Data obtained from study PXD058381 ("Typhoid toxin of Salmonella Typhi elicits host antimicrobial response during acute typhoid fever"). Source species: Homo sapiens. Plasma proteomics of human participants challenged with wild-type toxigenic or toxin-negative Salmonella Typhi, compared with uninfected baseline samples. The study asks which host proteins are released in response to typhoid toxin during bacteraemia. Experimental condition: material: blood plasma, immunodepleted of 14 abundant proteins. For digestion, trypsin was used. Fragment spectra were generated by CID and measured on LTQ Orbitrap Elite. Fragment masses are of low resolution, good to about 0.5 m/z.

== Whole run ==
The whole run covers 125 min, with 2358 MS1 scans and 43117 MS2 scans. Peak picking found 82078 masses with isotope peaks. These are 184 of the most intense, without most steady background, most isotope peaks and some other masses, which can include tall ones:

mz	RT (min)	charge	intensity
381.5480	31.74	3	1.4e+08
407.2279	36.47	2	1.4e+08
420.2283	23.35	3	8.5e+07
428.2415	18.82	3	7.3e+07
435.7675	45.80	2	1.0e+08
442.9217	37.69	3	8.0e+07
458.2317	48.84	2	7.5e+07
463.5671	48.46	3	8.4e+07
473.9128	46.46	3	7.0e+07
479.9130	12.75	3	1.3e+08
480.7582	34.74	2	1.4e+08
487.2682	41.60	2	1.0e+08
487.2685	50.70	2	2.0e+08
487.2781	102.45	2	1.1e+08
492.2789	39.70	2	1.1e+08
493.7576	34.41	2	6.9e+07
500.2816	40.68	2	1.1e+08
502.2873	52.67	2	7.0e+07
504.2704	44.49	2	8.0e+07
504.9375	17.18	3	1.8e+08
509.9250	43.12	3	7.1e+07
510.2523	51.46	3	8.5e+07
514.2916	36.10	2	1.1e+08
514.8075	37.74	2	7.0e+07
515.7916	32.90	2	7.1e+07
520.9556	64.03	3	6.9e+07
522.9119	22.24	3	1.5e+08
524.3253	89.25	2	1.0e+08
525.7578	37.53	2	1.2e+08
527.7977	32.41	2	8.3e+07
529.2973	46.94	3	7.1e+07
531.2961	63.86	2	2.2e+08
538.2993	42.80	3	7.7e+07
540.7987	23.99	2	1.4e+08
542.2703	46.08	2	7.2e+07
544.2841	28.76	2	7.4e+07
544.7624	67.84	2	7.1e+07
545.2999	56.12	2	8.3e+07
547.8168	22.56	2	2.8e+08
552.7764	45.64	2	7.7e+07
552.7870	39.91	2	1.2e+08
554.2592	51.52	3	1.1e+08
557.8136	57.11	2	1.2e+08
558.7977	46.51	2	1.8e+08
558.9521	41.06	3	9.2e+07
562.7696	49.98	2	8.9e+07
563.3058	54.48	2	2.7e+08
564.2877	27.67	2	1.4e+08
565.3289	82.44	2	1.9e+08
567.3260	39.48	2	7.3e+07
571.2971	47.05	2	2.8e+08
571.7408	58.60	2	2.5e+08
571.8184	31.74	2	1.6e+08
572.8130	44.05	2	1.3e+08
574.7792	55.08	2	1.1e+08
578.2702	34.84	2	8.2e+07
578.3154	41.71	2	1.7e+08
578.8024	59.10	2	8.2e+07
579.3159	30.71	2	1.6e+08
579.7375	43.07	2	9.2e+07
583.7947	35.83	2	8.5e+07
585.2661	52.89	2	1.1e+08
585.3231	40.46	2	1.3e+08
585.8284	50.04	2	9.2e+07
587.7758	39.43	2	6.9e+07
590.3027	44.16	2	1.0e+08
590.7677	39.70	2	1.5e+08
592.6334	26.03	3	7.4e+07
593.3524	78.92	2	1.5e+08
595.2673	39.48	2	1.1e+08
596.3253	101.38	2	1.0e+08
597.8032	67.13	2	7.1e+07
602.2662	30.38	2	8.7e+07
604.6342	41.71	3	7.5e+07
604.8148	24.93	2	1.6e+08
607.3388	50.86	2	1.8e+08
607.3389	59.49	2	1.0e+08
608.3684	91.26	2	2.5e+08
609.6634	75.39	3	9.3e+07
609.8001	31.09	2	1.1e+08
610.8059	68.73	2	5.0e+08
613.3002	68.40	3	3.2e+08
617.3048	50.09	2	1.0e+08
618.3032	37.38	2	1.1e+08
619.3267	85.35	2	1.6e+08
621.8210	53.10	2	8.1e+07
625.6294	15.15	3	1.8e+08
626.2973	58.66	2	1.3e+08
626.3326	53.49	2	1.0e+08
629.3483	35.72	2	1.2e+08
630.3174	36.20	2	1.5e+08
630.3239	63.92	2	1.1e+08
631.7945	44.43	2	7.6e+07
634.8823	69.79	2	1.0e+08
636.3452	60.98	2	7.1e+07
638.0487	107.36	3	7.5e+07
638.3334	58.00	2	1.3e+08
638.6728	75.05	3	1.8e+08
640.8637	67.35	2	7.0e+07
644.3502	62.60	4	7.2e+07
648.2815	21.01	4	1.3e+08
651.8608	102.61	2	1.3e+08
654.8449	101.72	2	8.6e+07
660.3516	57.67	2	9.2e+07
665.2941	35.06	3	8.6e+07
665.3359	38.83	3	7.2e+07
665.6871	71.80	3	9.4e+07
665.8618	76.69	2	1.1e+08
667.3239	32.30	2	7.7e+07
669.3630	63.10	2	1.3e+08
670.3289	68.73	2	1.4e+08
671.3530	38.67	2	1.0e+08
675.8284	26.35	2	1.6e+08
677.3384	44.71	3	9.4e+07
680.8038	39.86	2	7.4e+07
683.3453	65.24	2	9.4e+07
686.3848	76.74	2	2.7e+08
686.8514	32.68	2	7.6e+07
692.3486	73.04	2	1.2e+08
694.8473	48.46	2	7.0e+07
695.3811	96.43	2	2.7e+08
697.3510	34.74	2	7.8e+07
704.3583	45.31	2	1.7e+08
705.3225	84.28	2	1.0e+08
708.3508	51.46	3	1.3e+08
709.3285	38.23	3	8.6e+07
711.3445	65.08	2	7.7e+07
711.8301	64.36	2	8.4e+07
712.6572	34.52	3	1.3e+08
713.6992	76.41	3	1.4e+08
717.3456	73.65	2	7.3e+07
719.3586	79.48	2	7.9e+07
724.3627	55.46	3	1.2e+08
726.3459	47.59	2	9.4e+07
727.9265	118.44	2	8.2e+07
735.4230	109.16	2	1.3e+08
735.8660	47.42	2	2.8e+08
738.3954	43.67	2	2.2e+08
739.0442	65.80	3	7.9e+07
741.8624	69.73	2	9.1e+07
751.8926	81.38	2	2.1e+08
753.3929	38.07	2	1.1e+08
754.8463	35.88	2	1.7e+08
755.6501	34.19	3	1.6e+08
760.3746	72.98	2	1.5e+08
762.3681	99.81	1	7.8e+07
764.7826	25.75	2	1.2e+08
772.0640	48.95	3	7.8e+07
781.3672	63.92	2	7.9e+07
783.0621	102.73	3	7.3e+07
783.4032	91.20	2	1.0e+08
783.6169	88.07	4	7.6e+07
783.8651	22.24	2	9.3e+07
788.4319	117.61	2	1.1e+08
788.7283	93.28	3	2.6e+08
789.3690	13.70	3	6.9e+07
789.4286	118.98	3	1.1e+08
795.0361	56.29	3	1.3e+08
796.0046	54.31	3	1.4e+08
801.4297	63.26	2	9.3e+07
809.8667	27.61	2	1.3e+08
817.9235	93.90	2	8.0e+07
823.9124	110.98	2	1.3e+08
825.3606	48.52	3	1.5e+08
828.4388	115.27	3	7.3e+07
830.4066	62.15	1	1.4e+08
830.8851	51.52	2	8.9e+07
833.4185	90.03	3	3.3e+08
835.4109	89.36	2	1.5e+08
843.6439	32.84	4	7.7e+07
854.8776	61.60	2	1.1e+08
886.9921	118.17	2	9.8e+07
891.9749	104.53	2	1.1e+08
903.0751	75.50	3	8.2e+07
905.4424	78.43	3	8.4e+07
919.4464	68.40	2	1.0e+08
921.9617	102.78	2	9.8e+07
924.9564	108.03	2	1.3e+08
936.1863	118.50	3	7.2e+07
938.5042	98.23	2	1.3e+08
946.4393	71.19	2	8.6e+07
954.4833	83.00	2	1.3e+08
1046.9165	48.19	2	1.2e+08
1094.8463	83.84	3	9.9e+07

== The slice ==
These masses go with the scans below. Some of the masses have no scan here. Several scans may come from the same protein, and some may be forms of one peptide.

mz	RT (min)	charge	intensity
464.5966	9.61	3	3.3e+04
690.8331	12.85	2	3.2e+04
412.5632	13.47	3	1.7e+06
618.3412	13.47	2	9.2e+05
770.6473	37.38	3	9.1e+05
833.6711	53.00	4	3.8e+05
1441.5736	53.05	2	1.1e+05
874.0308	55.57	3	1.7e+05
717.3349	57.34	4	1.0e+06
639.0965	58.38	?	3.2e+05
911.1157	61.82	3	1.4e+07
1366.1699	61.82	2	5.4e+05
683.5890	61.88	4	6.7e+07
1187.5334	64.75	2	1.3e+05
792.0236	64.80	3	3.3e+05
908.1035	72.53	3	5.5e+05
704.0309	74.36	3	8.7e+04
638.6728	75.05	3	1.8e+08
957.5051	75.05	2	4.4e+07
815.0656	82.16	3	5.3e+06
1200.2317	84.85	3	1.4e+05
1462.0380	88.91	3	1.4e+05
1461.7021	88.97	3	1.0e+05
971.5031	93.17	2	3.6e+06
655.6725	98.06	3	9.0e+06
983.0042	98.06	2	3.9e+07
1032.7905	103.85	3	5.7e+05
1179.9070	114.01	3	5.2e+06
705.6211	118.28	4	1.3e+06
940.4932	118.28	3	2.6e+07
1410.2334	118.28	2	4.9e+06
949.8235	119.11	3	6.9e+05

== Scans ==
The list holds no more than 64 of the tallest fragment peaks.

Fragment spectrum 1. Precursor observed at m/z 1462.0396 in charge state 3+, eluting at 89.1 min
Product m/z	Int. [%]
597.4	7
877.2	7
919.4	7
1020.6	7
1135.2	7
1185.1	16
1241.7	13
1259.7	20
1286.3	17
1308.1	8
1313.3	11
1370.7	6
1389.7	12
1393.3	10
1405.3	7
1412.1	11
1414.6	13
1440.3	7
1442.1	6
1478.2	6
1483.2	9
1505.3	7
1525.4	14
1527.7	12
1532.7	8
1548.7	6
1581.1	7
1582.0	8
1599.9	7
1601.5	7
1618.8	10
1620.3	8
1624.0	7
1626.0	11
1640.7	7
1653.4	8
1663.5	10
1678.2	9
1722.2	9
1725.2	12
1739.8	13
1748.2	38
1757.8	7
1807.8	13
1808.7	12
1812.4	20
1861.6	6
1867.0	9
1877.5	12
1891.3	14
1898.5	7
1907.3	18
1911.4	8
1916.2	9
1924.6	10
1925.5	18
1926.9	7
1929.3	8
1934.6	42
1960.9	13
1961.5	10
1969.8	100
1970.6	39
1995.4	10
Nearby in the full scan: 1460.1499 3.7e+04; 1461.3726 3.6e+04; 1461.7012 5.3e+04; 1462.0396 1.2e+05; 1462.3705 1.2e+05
Sequence: EKESQDKTLSLPELEQQQEQQ(deam)QEQQQEQVQMLAPLES as its M+1 isotope, 0.15 / EKESQDKTLSLPELEQQQEQQQEQ(deam)QQEQVQMLAPLES as its M+1 isotope, 0.15 / EKESQDKTLSLPELEQQQEQQQ(deam)EQQQEQVQMLAPLES as its M+1 isotope, 0.10 / EKESQDKTLSLPELEQQQEQQQEQQQ(deam)EQVQMLAPLES as its M+1 isotope, 0.05
From: Apolipoprotein A-IV (APOA4, P06727), if the peptide is right
Fragment annotation for the leading candidate:
mz,ion
1185.1,b20++
1241.7,b11-H2O
1259.7,b11
1442.1,b24++
1505.3,y25-H2O++
1626.0,b27-H2O++
1748.2,b29++
1757.8,y15
1812.4,b30++
1891.3,y32++
1925.5,b32-H2O++
1934.6,b32++
1960.9,b33-H2O++
1969.8,b33++

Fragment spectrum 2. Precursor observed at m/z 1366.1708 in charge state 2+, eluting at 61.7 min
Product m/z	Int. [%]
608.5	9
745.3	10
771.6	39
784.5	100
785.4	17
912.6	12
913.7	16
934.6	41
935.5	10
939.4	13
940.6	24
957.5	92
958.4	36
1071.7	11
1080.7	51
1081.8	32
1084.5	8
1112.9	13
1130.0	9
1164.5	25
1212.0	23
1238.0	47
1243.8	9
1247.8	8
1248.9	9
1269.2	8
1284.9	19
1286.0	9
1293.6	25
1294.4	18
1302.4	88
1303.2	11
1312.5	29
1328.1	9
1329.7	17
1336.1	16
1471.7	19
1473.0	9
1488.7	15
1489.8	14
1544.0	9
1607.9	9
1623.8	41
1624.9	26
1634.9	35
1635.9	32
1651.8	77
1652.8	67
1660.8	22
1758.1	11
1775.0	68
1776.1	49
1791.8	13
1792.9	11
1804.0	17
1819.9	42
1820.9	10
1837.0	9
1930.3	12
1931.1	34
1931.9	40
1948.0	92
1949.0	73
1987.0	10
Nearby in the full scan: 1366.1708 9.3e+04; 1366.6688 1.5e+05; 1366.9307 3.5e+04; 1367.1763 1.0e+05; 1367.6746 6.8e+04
Sequence: C(cam)PFPSRPDNGFVNYPAKPTLYYK, 0.99
From: Beta-2-glycoprotein 1 (APOH, P02749)
Fragment annotation:
mz,ion
745.3,b6
784.5,y6
785.4,y6 M+1
912.6,y7
939.4,b8-H2O
940.6,b8-NH3
957.5,b8
958.4,b8 M+1
1071.7,b9
1080.7,y9
1081.8,y9 M+1
1164.5,y20++
1238.0,y21++
1243.8,y10
1471.7,b13-NH3
1488.7,b13
1489.8,b13 M+1
1651.8,b14
1652.8,b14 M+1
1775.0,y15
1776.1,y15 M+1
1819.9,b16
1820.9,b16 M+1
1948.0,b17
1949.0,b17 M+1
1987.0,y17

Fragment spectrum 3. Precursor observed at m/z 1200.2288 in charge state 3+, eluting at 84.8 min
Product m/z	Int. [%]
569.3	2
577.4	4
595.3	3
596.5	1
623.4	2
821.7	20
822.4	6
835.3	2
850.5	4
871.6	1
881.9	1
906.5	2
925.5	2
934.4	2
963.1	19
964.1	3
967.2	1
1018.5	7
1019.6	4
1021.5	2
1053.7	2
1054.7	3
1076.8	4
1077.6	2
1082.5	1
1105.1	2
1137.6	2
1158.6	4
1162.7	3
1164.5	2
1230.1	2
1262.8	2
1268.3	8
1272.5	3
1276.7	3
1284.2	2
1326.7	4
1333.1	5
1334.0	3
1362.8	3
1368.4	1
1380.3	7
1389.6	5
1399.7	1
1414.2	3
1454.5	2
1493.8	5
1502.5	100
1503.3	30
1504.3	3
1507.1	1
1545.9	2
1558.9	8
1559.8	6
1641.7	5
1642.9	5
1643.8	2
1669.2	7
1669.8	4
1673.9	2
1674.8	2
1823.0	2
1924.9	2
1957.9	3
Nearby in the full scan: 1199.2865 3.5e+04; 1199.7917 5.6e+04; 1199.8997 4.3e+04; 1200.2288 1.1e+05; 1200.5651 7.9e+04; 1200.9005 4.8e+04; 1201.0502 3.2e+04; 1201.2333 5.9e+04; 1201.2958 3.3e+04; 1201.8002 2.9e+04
Sequence: TC(cam)GYIPELEYGYVQ(deam)PSVPPYQHGVSVEVNC(cam)R, 0.90
From: Complement factor H-related protein 5 (CFHR5, Q9BXR6)
Fragment annotation:
mz,ion
577.4,b5-H2O
595.3,b5
596.5,b5 M+1
821.7,y14++ or b7
963.1,y17++
1333.1,y23++
1454.5,y25++
1493.8,y26-H2O++
1502.5,y26++
1545.9,b13
1558.9,y27++
1641.7,y14
1642.9,y14 M+1
1669.2,y29++
1924.9,y17
1957.9,b17

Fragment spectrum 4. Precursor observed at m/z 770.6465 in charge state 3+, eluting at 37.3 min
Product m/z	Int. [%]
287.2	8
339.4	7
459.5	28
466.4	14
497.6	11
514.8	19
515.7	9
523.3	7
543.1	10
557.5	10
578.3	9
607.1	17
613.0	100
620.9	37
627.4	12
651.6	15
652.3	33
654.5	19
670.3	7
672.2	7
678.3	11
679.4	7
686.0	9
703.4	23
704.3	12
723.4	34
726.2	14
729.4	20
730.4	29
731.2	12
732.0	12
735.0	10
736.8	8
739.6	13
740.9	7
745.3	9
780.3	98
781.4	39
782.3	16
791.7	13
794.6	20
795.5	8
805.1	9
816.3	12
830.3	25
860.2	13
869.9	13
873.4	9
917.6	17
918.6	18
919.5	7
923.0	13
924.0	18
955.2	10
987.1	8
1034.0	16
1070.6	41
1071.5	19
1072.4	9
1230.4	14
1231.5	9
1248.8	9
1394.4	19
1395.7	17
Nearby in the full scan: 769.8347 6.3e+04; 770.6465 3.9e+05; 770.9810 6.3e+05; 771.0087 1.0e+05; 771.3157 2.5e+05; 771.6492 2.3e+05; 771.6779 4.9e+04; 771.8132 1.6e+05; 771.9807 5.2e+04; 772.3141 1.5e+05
Sequence: C(cam)TDDVRPQ(-nh3)DC(cam)YHGAGEQYR, 0.70
From: Hepatocyte growth factor-like protein (MST1, P26927) (or a close relative), if the peptide is right
Fragment annotation:
mz,ion
459.5,y8++
466.4,y3
578.3,y4-NH3
620.9,y10++
652.3,y5
678.3,y11++
723.4,y6
729.4,b6-H2O
730.4,b6-NH3
780.3,y7
781.4,y7 M+1
794.6,b13++
830.3,b14++
917.6,y8
923.0,b16++
987.1,b17++
1070.6,b9
1071.5,b9 M+1
1230.4,b10
1231.5,b10 M+1

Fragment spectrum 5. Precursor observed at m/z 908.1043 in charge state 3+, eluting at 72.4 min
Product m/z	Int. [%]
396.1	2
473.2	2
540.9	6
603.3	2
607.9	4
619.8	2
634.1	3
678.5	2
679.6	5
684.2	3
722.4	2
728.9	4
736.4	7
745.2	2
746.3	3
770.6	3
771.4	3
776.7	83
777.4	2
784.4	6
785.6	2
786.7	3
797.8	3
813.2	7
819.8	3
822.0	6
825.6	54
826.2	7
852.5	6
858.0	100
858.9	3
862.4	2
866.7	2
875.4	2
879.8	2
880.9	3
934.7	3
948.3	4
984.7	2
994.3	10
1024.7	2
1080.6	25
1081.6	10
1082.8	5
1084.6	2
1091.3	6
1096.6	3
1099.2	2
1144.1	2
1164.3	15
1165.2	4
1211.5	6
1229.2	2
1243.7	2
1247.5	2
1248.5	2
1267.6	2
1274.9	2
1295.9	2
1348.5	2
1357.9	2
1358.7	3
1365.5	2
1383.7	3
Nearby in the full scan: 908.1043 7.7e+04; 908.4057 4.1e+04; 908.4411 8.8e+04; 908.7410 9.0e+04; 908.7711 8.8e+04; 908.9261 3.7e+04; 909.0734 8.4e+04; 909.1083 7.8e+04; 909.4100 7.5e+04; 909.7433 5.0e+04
Sequence: C(triox)PFPSRPDNGFVNYPAKPTLYYK, 0.40
From: Beta-2-glycoprotein 1 (APOH, P02749), if the peptide is right
Fragment annotation:
mz,ion
396.1,b3
473.2,y3
728.9,y12++
736.4,b6
776.7,y20+++
784.4,y6
825.6,y21+++
858.0,y22+++
948.3,b8
994.3,y17++
1080.6,y9
1081.6,y9 M+1
1164.3,y20++
1243.7,y10
1365.5,b12

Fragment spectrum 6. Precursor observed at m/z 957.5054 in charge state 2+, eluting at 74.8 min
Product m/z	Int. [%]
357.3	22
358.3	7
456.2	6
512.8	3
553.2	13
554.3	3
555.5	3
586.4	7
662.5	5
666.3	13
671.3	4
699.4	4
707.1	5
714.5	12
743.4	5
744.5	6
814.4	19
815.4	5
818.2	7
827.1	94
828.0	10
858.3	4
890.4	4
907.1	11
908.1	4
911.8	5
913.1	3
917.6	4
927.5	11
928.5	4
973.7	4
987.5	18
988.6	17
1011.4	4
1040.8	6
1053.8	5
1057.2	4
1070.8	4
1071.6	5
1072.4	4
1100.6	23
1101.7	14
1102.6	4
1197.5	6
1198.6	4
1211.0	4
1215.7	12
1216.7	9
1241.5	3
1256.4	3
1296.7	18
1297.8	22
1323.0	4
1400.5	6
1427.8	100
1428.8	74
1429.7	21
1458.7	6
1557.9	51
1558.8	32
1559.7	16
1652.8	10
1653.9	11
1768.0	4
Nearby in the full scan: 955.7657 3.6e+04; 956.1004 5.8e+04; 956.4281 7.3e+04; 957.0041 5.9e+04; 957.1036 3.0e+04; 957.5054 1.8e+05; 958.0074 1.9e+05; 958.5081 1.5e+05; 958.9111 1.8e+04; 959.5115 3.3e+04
Sequence: TC(cam)PKPDDLPFSTVVPLK, 0.99
From: Beta-2-glycoprotein 1 (APOH, P02749)
Fragment annotation:
mz,ion
357.3,y3
358.3,y3 M+1
456.2,y4
555.5,y5
666.3,y12++
671.3,a6
699.4,b6
714.5,y13++
743.4,y7
814.4,b7
815.4,b7 M+1
827.1,y15++
907.1,y16++
927.5,b8
928.5,b8 M+1
987.5,y9
1100.6,y10
1101.7,y10 M+1
1215.7,y11
1216.7,y11 M+1
1241.5,b11-NH3
1427.8,y13
1428.8,y13 M+1
1458.7,b13
1557.9,b14
1558.8,b14 M+1
1652.8,y15
1653.9,y15 M+1
1768.0,b16

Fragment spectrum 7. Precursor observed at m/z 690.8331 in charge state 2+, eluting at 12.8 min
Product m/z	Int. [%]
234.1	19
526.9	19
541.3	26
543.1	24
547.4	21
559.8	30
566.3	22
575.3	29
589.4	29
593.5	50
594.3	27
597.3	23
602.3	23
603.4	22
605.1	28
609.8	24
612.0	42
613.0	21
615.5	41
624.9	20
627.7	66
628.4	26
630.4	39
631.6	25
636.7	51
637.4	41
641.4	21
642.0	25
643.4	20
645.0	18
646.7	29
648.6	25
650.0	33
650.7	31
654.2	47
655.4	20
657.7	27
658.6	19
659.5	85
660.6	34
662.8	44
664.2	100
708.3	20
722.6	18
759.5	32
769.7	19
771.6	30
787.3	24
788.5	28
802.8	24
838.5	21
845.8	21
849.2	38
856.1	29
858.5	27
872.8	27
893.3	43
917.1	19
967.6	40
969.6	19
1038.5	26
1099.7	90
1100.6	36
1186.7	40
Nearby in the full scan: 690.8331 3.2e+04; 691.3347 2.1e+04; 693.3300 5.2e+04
Sequence: not identified

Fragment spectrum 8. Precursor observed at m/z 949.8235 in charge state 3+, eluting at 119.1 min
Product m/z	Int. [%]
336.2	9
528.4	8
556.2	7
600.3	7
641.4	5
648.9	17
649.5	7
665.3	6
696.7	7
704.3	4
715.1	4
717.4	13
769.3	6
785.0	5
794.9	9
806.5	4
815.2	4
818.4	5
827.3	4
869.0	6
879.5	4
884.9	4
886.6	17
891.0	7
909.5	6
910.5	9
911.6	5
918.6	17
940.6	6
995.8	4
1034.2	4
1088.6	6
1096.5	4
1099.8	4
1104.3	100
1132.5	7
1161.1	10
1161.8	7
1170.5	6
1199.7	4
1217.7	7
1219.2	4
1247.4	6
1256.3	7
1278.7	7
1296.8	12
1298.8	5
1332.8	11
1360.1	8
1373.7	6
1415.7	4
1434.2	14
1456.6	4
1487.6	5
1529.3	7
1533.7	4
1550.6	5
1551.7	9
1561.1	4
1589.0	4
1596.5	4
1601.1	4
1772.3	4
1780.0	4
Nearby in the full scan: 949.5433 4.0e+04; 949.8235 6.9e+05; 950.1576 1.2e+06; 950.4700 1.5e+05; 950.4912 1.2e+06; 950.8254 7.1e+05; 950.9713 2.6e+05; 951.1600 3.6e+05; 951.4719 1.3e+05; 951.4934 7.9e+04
Sequence: (fo)-WSPELPVC(cam)APIIC(cam)PPPSIPTFATLR, 0.40
From: Beta-2-glycoprotein 1 (APOH, P02749), if the peptide is right
Fragment annotation:
mz,ion
528.4,b4
641.4,b5
648.9,y12++
918.6,y8
1104.3,y20++
1161.1,y21++
1199.7,y11
1278.7,b11
1296.8,y12
1373.7,b12-H2O
1456.6,y13
1551.7,b13
1780.0,y16

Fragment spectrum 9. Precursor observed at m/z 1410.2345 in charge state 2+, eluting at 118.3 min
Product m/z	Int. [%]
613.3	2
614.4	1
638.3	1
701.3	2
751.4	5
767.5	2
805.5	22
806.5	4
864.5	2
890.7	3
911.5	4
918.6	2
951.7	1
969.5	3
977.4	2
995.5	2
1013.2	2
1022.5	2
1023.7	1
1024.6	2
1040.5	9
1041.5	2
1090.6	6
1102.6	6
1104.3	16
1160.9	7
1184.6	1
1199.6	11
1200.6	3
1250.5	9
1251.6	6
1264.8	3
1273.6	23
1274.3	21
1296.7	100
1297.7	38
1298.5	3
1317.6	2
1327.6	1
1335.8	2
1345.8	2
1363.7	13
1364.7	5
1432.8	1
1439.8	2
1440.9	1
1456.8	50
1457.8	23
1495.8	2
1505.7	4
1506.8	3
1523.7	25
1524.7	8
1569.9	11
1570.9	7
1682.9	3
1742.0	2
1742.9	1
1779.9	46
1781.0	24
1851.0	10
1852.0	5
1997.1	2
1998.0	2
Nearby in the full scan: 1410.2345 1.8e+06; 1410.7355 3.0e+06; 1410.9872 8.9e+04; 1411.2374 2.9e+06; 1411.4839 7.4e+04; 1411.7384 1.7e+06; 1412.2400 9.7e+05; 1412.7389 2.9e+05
Sequence: WSPELPVC(cam)APIIC(cam)PPPSIPTFATLR, 0.99
From: Beta-2-glycoprotein 1 (APOH, P02749)
Fragment annotation:
mz,ion
613.3,b5
805.5,y7
806.5,y7 M+1
890.7,y16++
918.6,y8
969.5,b8
1022.5,b9-H2O
1040.5,b9
1041.5,b9 M+1
1102.6,y10
1104.3,y20++
1160.9,y21++
1199.6,y11
1200.6,y11 M+1
1250.5,b11
1251.6,b11 M+1
1264.8,y23-H2O++
1273.6,y23++
1296.7,y12
1297.7,y12 M+1
1363.7,b12
1364.7,b12 M+1
1456.8,y13
1457.8,y13 M+1
1495.8,a13
1505.7,b13-H2O
1506.8,b13-H2O M+1
1523.7,b13
1524.7,b13 M+1
1569.9,y14
1570.9,y14 M+1
1682.9,y15
1779.9,y16
1781.0,y16 M+1
1851.0,y17
1852.0,y17 M+1

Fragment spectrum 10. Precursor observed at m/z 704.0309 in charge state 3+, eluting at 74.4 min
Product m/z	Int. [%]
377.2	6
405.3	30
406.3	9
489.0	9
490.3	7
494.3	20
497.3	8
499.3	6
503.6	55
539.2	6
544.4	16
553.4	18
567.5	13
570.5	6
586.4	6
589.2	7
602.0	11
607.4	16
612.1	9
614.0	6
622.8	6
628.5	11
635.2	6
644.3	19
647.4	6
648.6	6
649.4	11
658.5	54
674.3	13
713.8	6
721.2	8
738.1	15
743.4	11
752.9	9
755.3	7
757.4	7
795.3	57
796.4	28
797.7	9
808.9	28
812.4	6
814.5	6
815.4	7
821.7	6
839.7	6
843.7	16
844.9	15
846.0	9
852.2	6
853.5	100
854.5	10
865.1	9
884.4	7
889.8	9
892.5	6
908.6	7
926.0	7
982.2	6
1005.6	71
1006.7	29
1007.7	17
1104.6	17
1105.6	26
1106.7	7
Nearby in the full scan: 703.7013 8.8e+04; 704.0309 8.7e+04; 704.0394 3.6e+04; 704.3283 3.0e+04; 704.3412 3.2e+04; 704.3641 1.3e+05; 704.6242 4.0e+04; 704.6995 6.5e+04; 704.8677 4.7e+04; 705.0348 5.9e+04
Sequence: KIYPTVN(deam)C(cam)QPLGMISLM(ox)K, 0.80 / KIYPTVNC(cam)Q(deam)PLGMISLM(ox)K, 0.15
These differ only in where the modification sits.
From: Kininogen-1 (KNG1, P01042)
Fragment annotation for the leading candidate:
mz,ion
377.2,a3
405.3,b3
406.3,b3 M+1
494.3,y4
503.6,y9++
544.4,b9-H2O++
553.4,b9++
567.5,y10++
586.4,b5-NH3
602.0,b10++
607.4,y5
647.4,y11++
649.4,b11-H2O++
658.5,b11++
743.4,b13-H2O++
795.3,y7
796.4,y7 M+1
808.9,b14++
853.5,y15++
908.6,y8
926.0,y16-H2O++
1005.6,y9
1006.7,y9 M+1
1105.6,b9
1106.7,b9 M+1

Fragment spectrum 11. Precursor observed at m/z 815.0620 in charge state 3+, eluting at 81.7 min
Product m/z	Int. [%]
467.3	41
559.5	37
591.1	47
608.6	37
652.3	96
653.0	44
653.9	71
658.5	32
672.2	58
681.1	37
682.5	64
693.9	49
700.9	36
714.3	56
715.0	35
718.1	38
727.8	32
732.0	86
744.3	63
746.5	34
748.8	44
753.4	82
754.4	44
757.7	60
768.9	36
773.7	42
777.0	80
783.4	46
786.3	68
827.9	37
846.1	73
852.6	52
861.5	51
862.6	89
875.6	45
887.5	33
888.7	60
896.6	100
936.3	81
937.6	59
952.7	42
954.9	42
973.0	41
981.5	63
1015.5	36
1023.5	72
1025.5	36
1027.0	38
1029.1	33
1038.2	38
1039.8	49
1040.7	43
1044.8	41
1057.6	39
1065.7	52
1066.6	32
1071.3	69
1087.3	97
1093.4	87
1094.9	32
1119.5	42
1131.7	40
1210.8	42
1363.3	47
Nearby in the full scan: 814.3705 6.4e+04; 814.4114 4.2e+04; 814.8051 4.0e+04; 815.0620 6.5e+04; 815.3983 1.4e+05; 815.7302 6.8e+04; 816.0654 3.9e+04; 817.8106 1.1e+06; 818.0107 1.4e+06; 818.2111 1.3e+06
Sequence: (fo)-QGPVNLLSDPEQGVEVTGQYER, 0.20 / QGPVNLLS(fo)DPEQGVEVTGQYER, 0.20
These differ only in where the modification sits.
From: Inter-alpha-trypsin inhibitor heavy chain H4 (ITIH4, Q14624), if the peptide is right
Fragment annotation for the leading candidate:
mz,ion
467.3,y3
652.3,y5
653.9,b12++
682.5,b13++
732.0,b14++
746.5,y13++
753.4,y6
754.4,y6 M+1
846.1,b16++
852.6,y7
896.6,b17++
981.5,y8

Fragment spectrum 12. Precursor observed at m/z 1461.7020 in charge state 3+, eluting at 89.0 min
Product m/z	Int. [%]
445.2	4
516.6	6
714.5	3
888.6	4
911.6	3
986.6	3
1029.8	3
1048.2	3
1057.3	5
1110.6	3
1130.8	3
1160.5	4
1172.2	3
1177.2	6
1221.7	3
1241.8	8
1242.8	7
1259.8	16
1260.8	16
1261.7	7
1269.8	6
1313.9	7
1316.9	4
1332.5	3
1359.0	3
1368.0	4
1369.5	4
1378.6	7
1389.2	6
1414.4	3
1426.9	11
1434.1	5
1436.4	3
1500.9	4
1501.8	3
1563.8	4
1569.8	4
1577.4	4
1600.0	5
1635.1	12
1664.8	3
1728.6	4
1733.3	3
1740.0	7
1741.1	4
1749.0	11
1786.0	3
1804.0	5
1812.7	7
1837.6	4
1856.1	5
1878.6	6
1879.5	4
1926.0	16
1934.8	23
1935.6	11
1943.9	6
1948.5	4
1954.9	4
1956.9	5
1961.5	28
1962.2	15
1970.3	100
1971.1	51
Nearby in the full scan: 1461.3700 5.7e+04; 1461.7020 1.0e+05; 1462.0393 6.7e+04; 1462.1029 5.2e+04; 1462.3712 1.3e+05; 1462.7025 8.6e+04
Sequence: EKESQDKTLSLPELEQQ(deam)QEQQQEQQQEQVQMLAPLES, 0.10 / EKESQDKTLSLPELEQQQ(deam)EQQQEQQQEQVQMLAPLES, 0.10 / EKESQDKTLSLPELEQ(deam)QQEQQQEQQQEQVQMLAPLES, 0.10 / EKESQ(deam)DKTLSLPELEQQQEQQQEQQQEQVQMLAPLES, 0.10
These differ only in where the modification sits.
From: Apolipoprotein A-IV (APOA4, P06727), if the peptide is right
Fragment annotation for the leading candidate:
mz,ion
445.2,y4
888.6,y8
1057.3,b18++
1259.8,b11
1260.8,b11 M+1
1426.9,b36+++
1500.9,y13
1501.8,y13 M+1
1635.1,b27++
1934.8,b32++
1970.3,b33++

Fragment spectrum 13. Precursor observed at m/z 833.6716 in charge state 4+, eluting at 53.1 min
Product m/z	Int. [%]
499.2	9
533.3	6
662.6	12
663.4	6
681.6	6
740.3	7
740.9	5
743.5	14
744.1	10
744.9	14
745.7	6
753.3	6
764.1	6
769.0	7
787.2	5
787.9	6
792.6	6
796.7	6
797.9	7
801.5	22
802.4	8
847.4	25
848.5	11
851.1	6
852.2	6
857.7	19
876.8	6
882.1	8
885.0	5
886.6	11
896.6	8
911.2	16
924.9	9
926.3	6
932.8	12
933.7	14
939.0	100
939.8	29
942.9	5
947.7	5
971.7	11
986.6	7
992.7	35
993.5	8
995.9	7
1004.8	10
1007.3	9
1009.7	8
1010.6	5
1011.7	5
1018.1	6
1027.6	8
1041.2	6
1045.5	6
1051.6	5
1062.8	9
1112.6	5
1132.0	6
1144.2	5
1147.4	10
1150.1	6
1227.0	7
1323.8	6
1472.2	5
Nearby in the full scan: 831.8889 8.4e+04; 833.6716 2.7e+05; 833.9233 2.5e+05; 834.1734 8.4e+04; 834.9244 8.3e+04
Sequence: EVKC(cam)PFPSRPDNGFVNYPAKPTLYYKDK as its M+1 isotope, 0.75 / EVKC(cam)PFPSRPDNGFVN(deam)YPAKPTLYYKDK, 0.10
The extra dalton could be deamidation or an isotope peak.
From: Beta-2-glycoprotein 1 (APOH, P02749)
Fragment annotation for the leading candidate:
mz,ion
499.2,b4-H2O
662.6,y11++
744.1,y12++ or y19+++
857.7,y22+++ or b15-NH3++
939.0,y24+++
1004.8,b17++
1027.6,y8
1323.8,y11

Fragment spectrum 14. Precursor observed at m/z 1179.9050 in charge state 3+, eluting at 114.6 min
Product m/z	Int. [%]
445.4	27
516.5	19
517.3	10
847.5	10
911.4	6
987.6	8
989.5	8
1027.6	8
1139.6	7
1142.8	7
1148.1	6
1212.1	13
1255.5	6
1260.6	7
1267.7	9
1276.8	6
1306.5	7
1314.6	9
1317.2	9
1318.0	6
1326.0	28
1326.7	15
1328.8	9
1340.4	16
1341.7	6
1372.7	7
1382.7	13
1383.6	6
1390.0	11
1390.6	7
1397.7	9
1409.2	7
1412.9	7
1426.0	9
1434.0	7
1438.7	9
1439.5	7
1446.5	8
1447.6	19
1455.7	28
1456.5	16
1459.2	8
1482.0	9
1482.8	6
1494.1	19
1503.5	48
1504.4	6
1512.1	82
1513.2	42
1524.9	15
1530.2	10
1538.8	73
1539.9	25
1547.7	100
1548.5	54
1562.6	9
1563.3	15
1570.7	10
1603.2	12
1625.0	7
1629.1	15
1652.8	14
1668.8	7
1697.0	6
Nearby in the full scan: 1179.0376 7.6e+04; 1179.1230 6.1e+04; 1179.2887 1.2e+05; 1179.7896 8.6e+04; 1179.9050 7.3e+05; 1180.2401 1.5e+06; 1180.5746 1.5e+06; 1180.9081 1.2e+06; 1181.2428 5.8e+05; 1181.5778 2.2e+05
Sequence: TLSLPELEQQQEQQQEQQQEQVQMLAPLES, 0.90
From: Apolipoprotein A-IV (APOA4, P06727)
Fragment annotation:
mz,ion
445.4,y4
516.5,y5
987.6,y9
1139.6,b10
1212.1,b20++
1267.7,b11
1326.0,b22++
1372.7,y12
1390.0,b23++
1446.5,b24-H2O++
1512.1,b25++
1524.9,b13
1547.7,b26++
1625.0,a14
1629.1,y14

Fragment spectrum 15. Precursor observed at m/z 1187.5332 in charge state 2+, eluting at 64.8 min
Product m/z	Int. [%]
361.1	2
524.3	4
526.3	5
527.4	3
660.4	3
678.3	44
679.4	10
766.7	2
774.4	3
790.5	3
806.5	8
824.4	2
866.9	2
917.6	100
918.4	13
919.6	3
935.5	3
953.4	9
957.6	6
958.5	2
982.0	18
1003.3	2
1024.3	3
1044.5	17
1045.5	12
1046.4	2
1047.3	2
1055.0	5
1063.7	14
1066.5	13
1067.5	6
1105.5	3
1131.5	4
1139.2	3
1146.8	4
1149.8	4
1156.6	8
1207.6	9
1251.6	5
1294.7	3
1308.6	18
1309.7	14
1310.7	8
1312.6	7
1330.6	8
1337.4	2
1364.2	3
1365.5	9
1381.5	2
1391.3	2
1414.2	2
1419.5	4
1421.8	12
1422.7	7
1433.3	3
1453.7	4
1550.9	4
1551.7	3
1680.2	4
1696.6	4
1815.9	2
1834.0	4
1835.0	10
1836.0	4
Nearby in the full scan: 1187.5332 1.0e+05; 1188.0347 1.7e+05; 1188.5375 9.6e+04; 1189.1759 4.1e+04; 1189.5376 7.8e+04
Sequence: TFYEPGEEITYSC(triox)KPGYVSR, 0.90
From: Beta-2-glycoprotein 1 (APOH, P02749)
Fragment annotation:
mz,ion
524.3,y4
660.4,y6-H2O
678.3,y6
679.4,y6 M+1
806.5,y7
824.4,b7
917.6,y16++
935.5,b8-H2O
953.4,b8
982.0,y17++
1044.5,y9
1045.5,y9 M+1
1063.7,y18++
1066.5,b9
1067.5,b9 M+1
1207.6,y10
1308.6,y11
1309.7,y11 M+1
1312.6,b11-H2O
1330.6,b11
1421.8,y12
1422.7,y12 M+1
1696.6,b14
1815.9,y16-H2O
1834.0,y16

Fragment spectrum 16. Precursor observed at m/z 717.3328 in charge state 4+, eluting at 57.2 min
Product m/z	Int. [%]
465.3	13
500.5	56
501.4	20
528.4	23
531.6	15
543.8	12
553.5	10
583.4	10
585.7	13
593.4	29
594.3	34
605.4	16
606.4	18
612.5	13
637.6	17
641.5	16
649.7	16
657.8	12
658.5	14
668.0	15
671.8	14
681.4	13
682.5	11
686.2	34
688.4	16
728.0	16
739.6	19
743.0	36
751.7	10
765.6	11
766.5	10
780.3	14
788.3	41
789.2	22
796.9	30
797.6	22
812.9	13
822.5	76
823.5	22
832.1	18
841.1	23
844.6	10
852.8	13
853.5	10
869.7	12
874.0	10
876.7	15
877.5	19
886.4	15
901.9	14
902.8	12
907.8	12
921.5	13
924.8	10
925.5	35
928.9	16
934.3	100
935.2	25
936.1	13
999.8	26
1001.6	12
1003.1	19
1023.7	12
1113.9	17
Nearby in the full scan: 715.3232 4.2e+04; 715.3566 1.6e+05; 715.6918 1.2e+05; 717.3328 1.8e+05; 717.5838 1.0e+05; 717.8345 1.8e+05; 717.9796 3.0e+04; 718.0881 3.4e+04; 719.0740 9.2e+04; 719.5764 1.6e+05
Sequence: KEEYGHNEVVEYDC(cam)NPNFIINGPK as its M+1 isotope, 0.45 / KEEYGHNEVVEYDC(cam)N(deam)PNFIINGPK, 0.35 / KEEYGHNEVVEYDC(cam)NPN(deam)FIINGPK, 0.05
From: Complement factor H-related protein 5 (CFHR5, Q9BXR6)
Fragment annotation for the leading candidate:
mz,ion
500.5,y9++
528.4,y5
593.4,b10++
641.5,y6
739.6,b12++
796.9,b13++
841.1,y14++
934.3,b15++
999.8,y9

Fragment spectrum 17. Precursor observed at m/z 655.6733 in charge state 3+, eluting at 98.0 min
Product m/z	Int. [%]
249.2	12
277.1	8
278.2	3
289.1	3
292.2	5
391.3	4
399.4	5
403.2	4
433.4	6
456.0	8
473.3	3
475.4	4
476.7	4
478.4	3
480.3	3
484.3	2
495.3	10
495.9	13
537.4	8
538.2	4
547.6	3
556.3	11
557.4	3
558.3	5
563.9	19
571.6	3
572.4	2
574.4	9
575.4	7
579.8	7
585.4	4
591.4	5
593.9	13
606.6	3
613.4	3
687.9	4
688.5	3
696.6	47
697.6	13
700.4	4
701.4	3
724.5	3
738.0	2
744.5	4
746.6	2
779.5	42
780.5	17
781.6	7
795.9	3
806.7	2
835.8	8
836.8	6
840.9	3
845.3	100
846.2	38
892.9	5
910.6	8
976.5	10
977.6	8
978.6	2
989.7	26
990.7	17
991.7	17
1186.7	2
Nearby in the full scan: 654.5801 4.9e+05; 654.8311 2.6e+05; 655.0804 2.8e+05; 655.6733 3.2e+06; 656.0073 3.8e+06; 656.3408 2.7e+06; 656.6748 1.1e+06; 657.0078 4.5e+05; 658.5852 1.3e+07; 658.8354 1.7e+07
Sequence: IYPTVNC(cam)QPLGMISLMK, 0.99
From: Kininogen-1 (KNG1, P01042)
Fragment annotation:
mz,ion
249.2,a2
277.1,b2
391.3,y3
475.4,b4
478.4,y4
495.3,y9++
537.4,b9++
556.3,b5-H2O
557.4,b5-H2O M+1
574.4,b5
591.4,y5
593.9,b10++
613.4,b11-H2O++
688.5,b6
696.6,y12++
744.5,b13++
779.5,y7
780.5,y7 M+1
845.3,y15++
976.5,b8
989.7,y9
990.7,y9 M+1
1186.7,b10

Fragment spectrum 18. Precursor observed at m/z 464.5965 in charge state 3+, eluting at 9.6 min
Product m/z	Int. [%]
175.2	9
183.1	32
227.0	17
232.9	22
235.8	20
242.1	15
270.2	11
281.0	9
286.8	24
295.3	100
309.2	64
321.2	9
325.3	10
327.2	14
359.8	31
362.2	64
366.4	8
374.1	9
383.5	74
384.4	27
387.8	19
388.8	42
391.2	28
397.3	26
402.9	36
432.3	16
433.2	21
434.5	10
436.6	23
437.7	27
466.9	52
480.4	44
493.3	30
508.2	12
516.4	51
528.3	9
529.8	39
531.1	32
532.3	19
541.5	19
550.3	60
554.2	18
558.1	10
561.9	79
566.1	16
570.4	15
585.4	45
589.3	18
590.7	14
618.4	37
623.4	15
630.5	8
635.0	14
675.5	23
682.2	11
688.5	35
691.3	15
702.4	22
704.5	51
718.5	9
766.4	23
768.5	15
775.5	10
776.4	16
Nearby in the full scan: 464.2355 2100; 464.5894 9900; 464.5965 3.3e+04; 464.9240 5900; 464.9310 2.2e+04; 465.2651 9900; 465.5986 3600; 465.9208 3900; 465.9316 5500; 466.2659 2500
Sequence: RLLPHANEVSQK, 0.99
From: Apolipoprotein A-IV (APOA4, P06727)
Fragment annotation:
mz,ion
270.2,b2
309.2,b5++
362.2,y3
366.4,b3-NH3
383.5,b3
384.4,b3 M+1
480.4,b4
561.9,y10++
618.4,y11++
623.4,b11++
688.5,b6
704.5,y6
775.5,y7

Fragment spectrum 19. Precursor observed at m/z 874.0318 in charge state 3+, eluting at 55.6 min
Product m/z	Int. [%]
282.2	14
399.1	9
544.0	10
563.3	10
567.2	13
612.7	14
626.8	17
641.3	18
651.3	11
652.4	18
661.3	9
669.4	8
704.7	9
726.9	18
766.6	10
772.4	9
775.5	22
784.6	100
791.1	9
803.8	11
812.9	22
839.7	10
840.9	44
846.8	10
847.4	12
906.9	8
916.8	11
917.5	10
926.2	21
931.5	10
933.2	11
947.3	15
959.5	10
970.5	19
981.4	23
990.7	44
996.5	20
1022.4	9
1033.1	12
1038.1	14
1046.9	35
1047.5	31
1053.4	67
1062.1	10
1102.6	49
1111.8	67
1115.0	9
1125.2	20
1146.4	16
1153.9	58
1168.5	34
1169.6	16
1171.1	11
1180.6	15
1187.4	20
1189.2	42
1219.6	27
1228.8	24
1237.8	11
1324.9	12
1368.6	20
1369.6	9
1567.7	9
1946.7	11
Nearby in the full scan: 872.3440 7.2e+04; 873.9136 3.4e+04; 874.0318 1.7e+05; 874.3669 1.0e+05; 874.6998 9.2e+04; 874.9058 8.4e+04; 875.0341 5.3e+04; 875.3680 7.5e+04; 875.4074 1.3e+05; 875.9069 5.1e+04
Sequence: DKATFGC(cam)HDGYSLDGPEEIEC(triox)TK, 0.90
From: Beta-2-glycoprotein 1 (APOH, P02749)
Fragment annotation:
mz,ion
282.2,b5++
399.1,y3
563.3,b5
626.8,b11++
641.3,y5
726.9,b13++
766.6,y13++
775.5,b14-H2O++
784.6,b14++
812.9,b15++
916.8,b17-H2O++
926.2,b17++
981.4,b18-H2O++
990.7,b18++
996.5,y8
1038.1,b19-H2O++
1046.9,b19++
1053.4,y9
1102.6,b20-H2O++ or y19++
1111.8,b20++
1153.9,y20++
1168.5,y10
1169.6,y10 M+1
1187.4,b21++
1189.2,y21++
1237.8,b22++
1368.6,y12
1369.6,y12 M+1
1567.7,b14

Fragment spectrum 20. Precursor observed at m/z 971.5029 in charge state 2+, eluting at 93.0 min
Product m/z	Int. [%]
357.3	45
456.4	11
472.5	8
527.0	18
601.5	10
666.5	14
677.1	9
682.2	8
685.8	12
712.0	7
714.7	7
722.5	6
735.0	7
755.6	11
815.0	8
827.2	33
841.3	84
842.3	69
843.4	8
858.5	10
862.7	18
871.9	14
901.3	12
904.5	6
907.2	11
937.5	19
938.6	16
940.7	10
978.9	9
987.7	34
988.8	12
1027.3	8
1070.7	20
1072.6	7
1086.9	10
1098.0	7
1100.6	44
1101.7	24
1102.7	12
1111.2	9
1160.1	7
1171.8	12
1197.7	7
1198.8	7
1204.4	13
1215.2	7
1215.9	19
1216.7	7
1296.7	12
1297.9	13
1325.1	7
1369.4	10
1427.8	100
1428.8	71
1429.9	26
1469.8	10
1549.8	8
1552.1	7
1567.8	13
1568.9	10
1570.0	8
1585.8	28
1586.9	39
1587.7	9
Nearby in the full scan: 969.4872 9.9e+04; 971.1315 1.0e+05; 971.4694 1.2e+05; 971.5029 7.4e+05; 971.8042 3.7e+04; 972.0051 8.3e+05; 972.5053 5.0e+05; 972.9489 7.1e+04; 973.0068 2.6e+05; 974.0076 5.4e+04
Compared with scan 6, this peptide measures about 27.99 Da heavier. Shared peaks include that scan's y4, y9, y10, y11, y13, y13++, y15++ and y16++. Moved by the same mass: scan 6's b14 to 1585.8.
Sequence: (fo)-TC(cam)PKPDDLPFSTVVPLK, 0.75 / TC(cam)PK(fo)PDDLPFSTVVPLK, 0.05 / T(fo)C(cam)PKPDDLPFSTVVPLK, 0.05
These differ only in where the modification sits.
From: Beta-2-glycoprotein 1 (APOH, P02749)
Fragment annotation for the leading candidate:
mz,ion
357.3,y3
456.4,y4
527.0,b9++
714.7,y13++
735.0,b13-H2O++
827.2,y15++
907.2,y16++
937.5,b8-H2O
987.7,y9
988.8,y9 M+1
1100.6,y10
1101.7,y10 M+1
1197.7,y11-H2O
1198.8,y11-NH3
1215.9,y11
1216.7,y11 M+1
1427.8,y13
1428.8,y13 M+1
1567.8,b14-H2O
1568.9,b14-H2O M+1
1585.8,b14

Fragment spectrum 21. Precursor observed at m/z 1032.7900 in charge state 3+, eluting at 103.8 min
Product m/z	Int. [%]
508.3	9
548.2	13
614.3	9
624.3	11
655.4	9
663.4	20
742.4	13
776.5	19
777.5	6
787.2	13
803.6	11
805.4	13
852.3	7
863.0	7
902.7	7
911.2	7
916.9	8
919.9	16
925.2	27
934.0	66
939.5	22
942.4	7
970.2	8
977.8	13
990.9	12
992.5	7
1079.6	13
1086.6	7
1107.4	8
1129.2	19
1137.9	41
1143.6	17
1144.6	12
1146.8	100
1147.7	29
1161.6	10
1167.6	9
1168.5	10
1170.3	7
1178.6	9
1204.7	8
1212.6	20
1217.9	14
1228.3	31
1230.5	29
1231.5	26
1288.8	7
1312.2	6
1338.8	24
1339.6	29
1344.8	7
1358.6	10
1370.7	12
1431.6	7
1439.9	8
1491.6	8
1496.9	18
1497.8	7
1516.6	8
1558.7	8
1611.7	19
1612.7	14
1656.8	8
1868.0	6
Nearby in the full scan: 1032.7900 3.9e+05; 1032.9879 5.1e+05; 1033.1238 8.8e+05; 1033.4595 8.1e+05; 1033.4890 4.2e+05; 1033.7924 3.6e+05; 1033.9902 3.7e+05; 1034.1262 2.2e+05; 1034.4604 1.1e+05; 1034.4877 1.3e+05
Sequence: none found

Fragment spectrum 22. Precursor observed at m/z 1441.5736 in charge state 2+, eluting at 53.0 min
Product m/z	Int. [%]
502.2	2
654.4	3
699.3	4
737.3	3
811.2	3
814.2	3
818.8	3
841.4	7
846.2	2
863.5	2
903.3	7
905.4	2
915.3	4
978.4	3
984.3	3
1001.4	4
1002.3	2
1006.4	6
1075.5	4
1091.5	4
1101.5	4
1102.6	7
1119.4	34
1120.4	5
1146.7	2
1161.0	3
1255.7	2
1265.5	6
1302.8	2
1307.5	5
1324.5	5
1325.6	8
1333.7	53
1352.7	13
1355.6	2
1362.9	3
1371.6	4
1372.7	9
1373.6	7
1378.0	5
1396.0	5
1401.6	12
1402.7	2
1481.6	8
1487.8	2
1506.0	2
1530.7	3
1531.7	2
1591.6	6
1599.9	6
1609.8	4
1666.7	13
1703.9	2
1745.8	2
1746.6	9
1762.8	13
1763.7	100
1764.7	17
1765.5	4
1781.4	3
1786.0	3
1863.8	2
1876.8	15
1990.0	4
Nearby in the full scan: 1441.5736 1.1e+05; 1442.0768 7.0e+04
Sequence: TDGC(cam)QHFC(cam)LPGQESYTC(cam)SC(cam)AQGYR, 0.99
From: Vitamin K-dependent protein Z (PROZ, P22891)
Fragment annotation:
mz,ion
699.3,b6
737.3,y6-NH3
841.4,y7
846.2,b7
978.4,a8
984.3,y8-NH3
1001.4,y8
1002.3,y8 M+1
1006.4,b8
1091.5,a9
1101.5,b9-H2O
1119.4,b9
1120.4,b9 M+1
1161.0,y19++
1255.7,b11-H2O
1265.5,y10
1333.7,y22++
1352.7,y11
1401.6,b12
1402.7,b12 M+1
1481.6,y12
1530.7,b13
1531.7,b13 M+1
1591.6,y13-H2O
1666.7,y14
1745.8,y15-H2O
1746.6,y15-NH3
1762.8,b15-H2O
1763.7,y15
1764.7,y15 M+1
1863.8,b16-H2O
1876.8,y16

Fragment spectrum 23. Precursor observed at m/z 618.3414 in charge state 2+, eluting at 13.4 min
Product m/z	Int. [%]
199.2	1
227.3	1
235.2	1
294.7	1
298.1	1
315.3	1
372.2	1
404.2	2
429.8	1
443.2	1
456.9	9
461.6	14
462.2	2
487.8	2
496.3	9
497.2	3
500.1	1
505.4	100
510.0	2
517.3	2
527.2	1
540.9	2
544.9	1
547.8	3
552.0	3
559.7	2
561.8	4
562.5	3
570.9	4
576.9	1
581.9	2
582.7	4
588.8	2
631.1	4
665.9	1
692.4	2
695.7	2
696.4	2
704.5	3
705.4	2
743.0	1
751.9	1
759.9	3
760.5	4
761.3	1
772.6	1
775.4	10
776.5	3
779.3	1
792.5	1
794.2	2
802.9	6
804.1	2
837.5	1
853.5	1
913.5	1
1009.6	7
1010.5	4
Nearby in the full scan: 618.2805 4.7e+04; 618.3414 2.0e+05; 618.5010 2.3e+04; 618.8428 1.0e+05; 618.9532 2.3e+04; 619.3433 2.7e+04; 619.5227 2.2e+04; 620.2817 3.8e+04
Sequence: LLPHANEVSQK, 0.99
From: Apolipoprotein A-IV (APOA4, P06727)
Fragment annotation:
mz,ion
456.9,y8++
461.6,y4 or b4
496.3,y9-H2O++
505.4,y9++
704.5,y6
775.4,y7 or b7
1009.6,y9
1010.5,y9 M+1

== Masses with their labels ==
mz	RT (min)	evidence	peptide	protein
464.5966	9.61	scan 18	RLLPHANEVSQK	APOA4
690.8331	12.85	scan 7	unlabelled	-
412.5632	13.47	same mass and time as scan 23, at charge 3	LLPHANEVSQK	APOA4
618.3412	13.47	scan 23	LLPHANEVSQK	APOA4
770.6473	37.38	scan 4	C(cam)TDDVRPQ(-nh3)DC(cam)YHGAGEQYR (uncertain)	MST1 (or a close relative), if the peptide is right
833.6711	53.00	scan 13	EVKC(cam)PFPSRPDNGFVNYPAKPTLYYKDK as its M+1 isotope (uncertain)	APOH
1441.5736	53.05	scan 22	TDGC(cam)QHFC(cam)LPGQESYTC(cam)SC(cam)AQGYR	PROZ
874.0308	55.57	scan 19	DKATFGC(cam)HDGYSLDGPEEIEC(triox)TK	APOH
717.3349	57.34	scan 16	KEEYGHNEVVEYDC(cam)NPNFIINGPK as its M+1 isotope (modification uncertain)	CFHR5
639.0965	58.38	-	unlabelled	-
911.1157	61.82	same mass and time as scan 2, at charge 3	C(cam)PFPSRPDNGFVNYPAKPTLYYK	APOH
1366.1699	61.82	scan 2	C(cam)PFPSRPDNGFVNYPAKPTLYYK	APOH
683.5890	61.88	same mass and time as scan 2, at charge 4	C(cam)PFPSRPDNGFVNYPAKPTLYYK	APOH
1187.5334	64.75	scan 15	TFYEPGEEITYSC(triox)KPGYVSR	APOH
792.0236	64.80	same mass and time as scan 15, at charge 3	TFYEPGEEITYSC(triox)KPGYVSR	APOH
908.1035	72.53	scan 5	C(triox)PFPSRPDNGFVNYPAKPTLYYK (only a guess)	APOH, if the peptide is right
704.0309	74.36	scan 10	KIYPTVN(deam)C(cam)QPLGMISLM(ox)K (site uncertain)	KNG1
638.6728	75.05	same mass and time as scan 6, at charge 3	TC(cam)PKPDDLPFSTVVPLK	APOH
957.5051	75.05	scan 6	TC(cam)PKPDDLPFSTVVPLK	APOH
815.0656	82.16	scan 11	(fo)-QGPVNLLSDPEQGVEVTGQYER (only a guess)	ITIH4, if the peptide is right
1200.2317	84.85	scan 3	TC(cam)GYIPELEYGYVQ(deam)PSVPPYQHGVSVEVNC(cam)R	CFHR5
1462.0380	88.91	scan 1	EKESQDKTLSLPELEQQQEQQ(deam)QEQQQEQVQMLAPLES as its M+1 isotope (only a guess)	APOA4, if the peptide is right
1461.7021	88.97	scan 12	EKESQDKTLSLPELEQQ(deam)QEQQQEQQQEQVQMLAPLES (only a guess)	APOA4, if the peptide is right
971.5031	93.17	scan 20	(fo)-TC(cam)PKPDDLPFSTVVPLK (site uncertain)	APOH
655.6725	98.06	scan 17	IYPTVNC(cam)QPLGMISLMK	KNG1
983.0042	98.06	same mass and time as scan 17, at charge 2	IYPTVNC(cam)QPLGMISLMK	KNG1
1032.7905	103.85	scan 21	unlabelled	-
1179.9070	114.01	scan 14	TLSLPELEQQQEQQQEQQQEQVQMLAPLES	APOA4
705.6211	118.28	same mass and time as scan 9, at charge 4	WSPELPVC(cam)APIIC(cam)PPPSIPTFATLR	APOH
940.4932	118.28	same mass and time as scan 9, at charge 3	WSPELPVC(cam)APIIC(cam)PPPSIPTFATLR	APOH
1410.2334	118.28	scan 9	WSPELPVC(cam)APIIC(cam)PPPSIPTFATLR	APOH
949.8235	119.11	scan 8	(fo)-WSPELPVC(cam)APIIC(cam)PPPSIPTFATLR (only a guess)	APOH, if the peptide is right

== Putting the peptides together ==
- Scans 2, 6, 9, 13, 15, 19 and 20: 6 peptides of Beta-2-glycoprotein 1 (APOH, P02749). These scans cover residues 22-58, 130-154 and 202-250 of its 345 residues. Scans 5 and 8 may belong here too.
- Scans 3 and 16: 2 peptides of Complement factor H-related protein 5 (CFHR5, Q9BXR6). These scans cover residues 224-247 and 268-298 of its 569 residues.
- Scans 10 and 17: 2 peptides of Kininogen-1 (KNG1, P01042). These scans cover residues 363-380 of its 644 residues.
- Scans 14, 18 and 23: 3 peptides of Apolipoprotein A-IV (APOA4, P06727). These scans cover residues 112-123 and 367-396 of its 396 residues. Scans 1 and 12 may belong here too.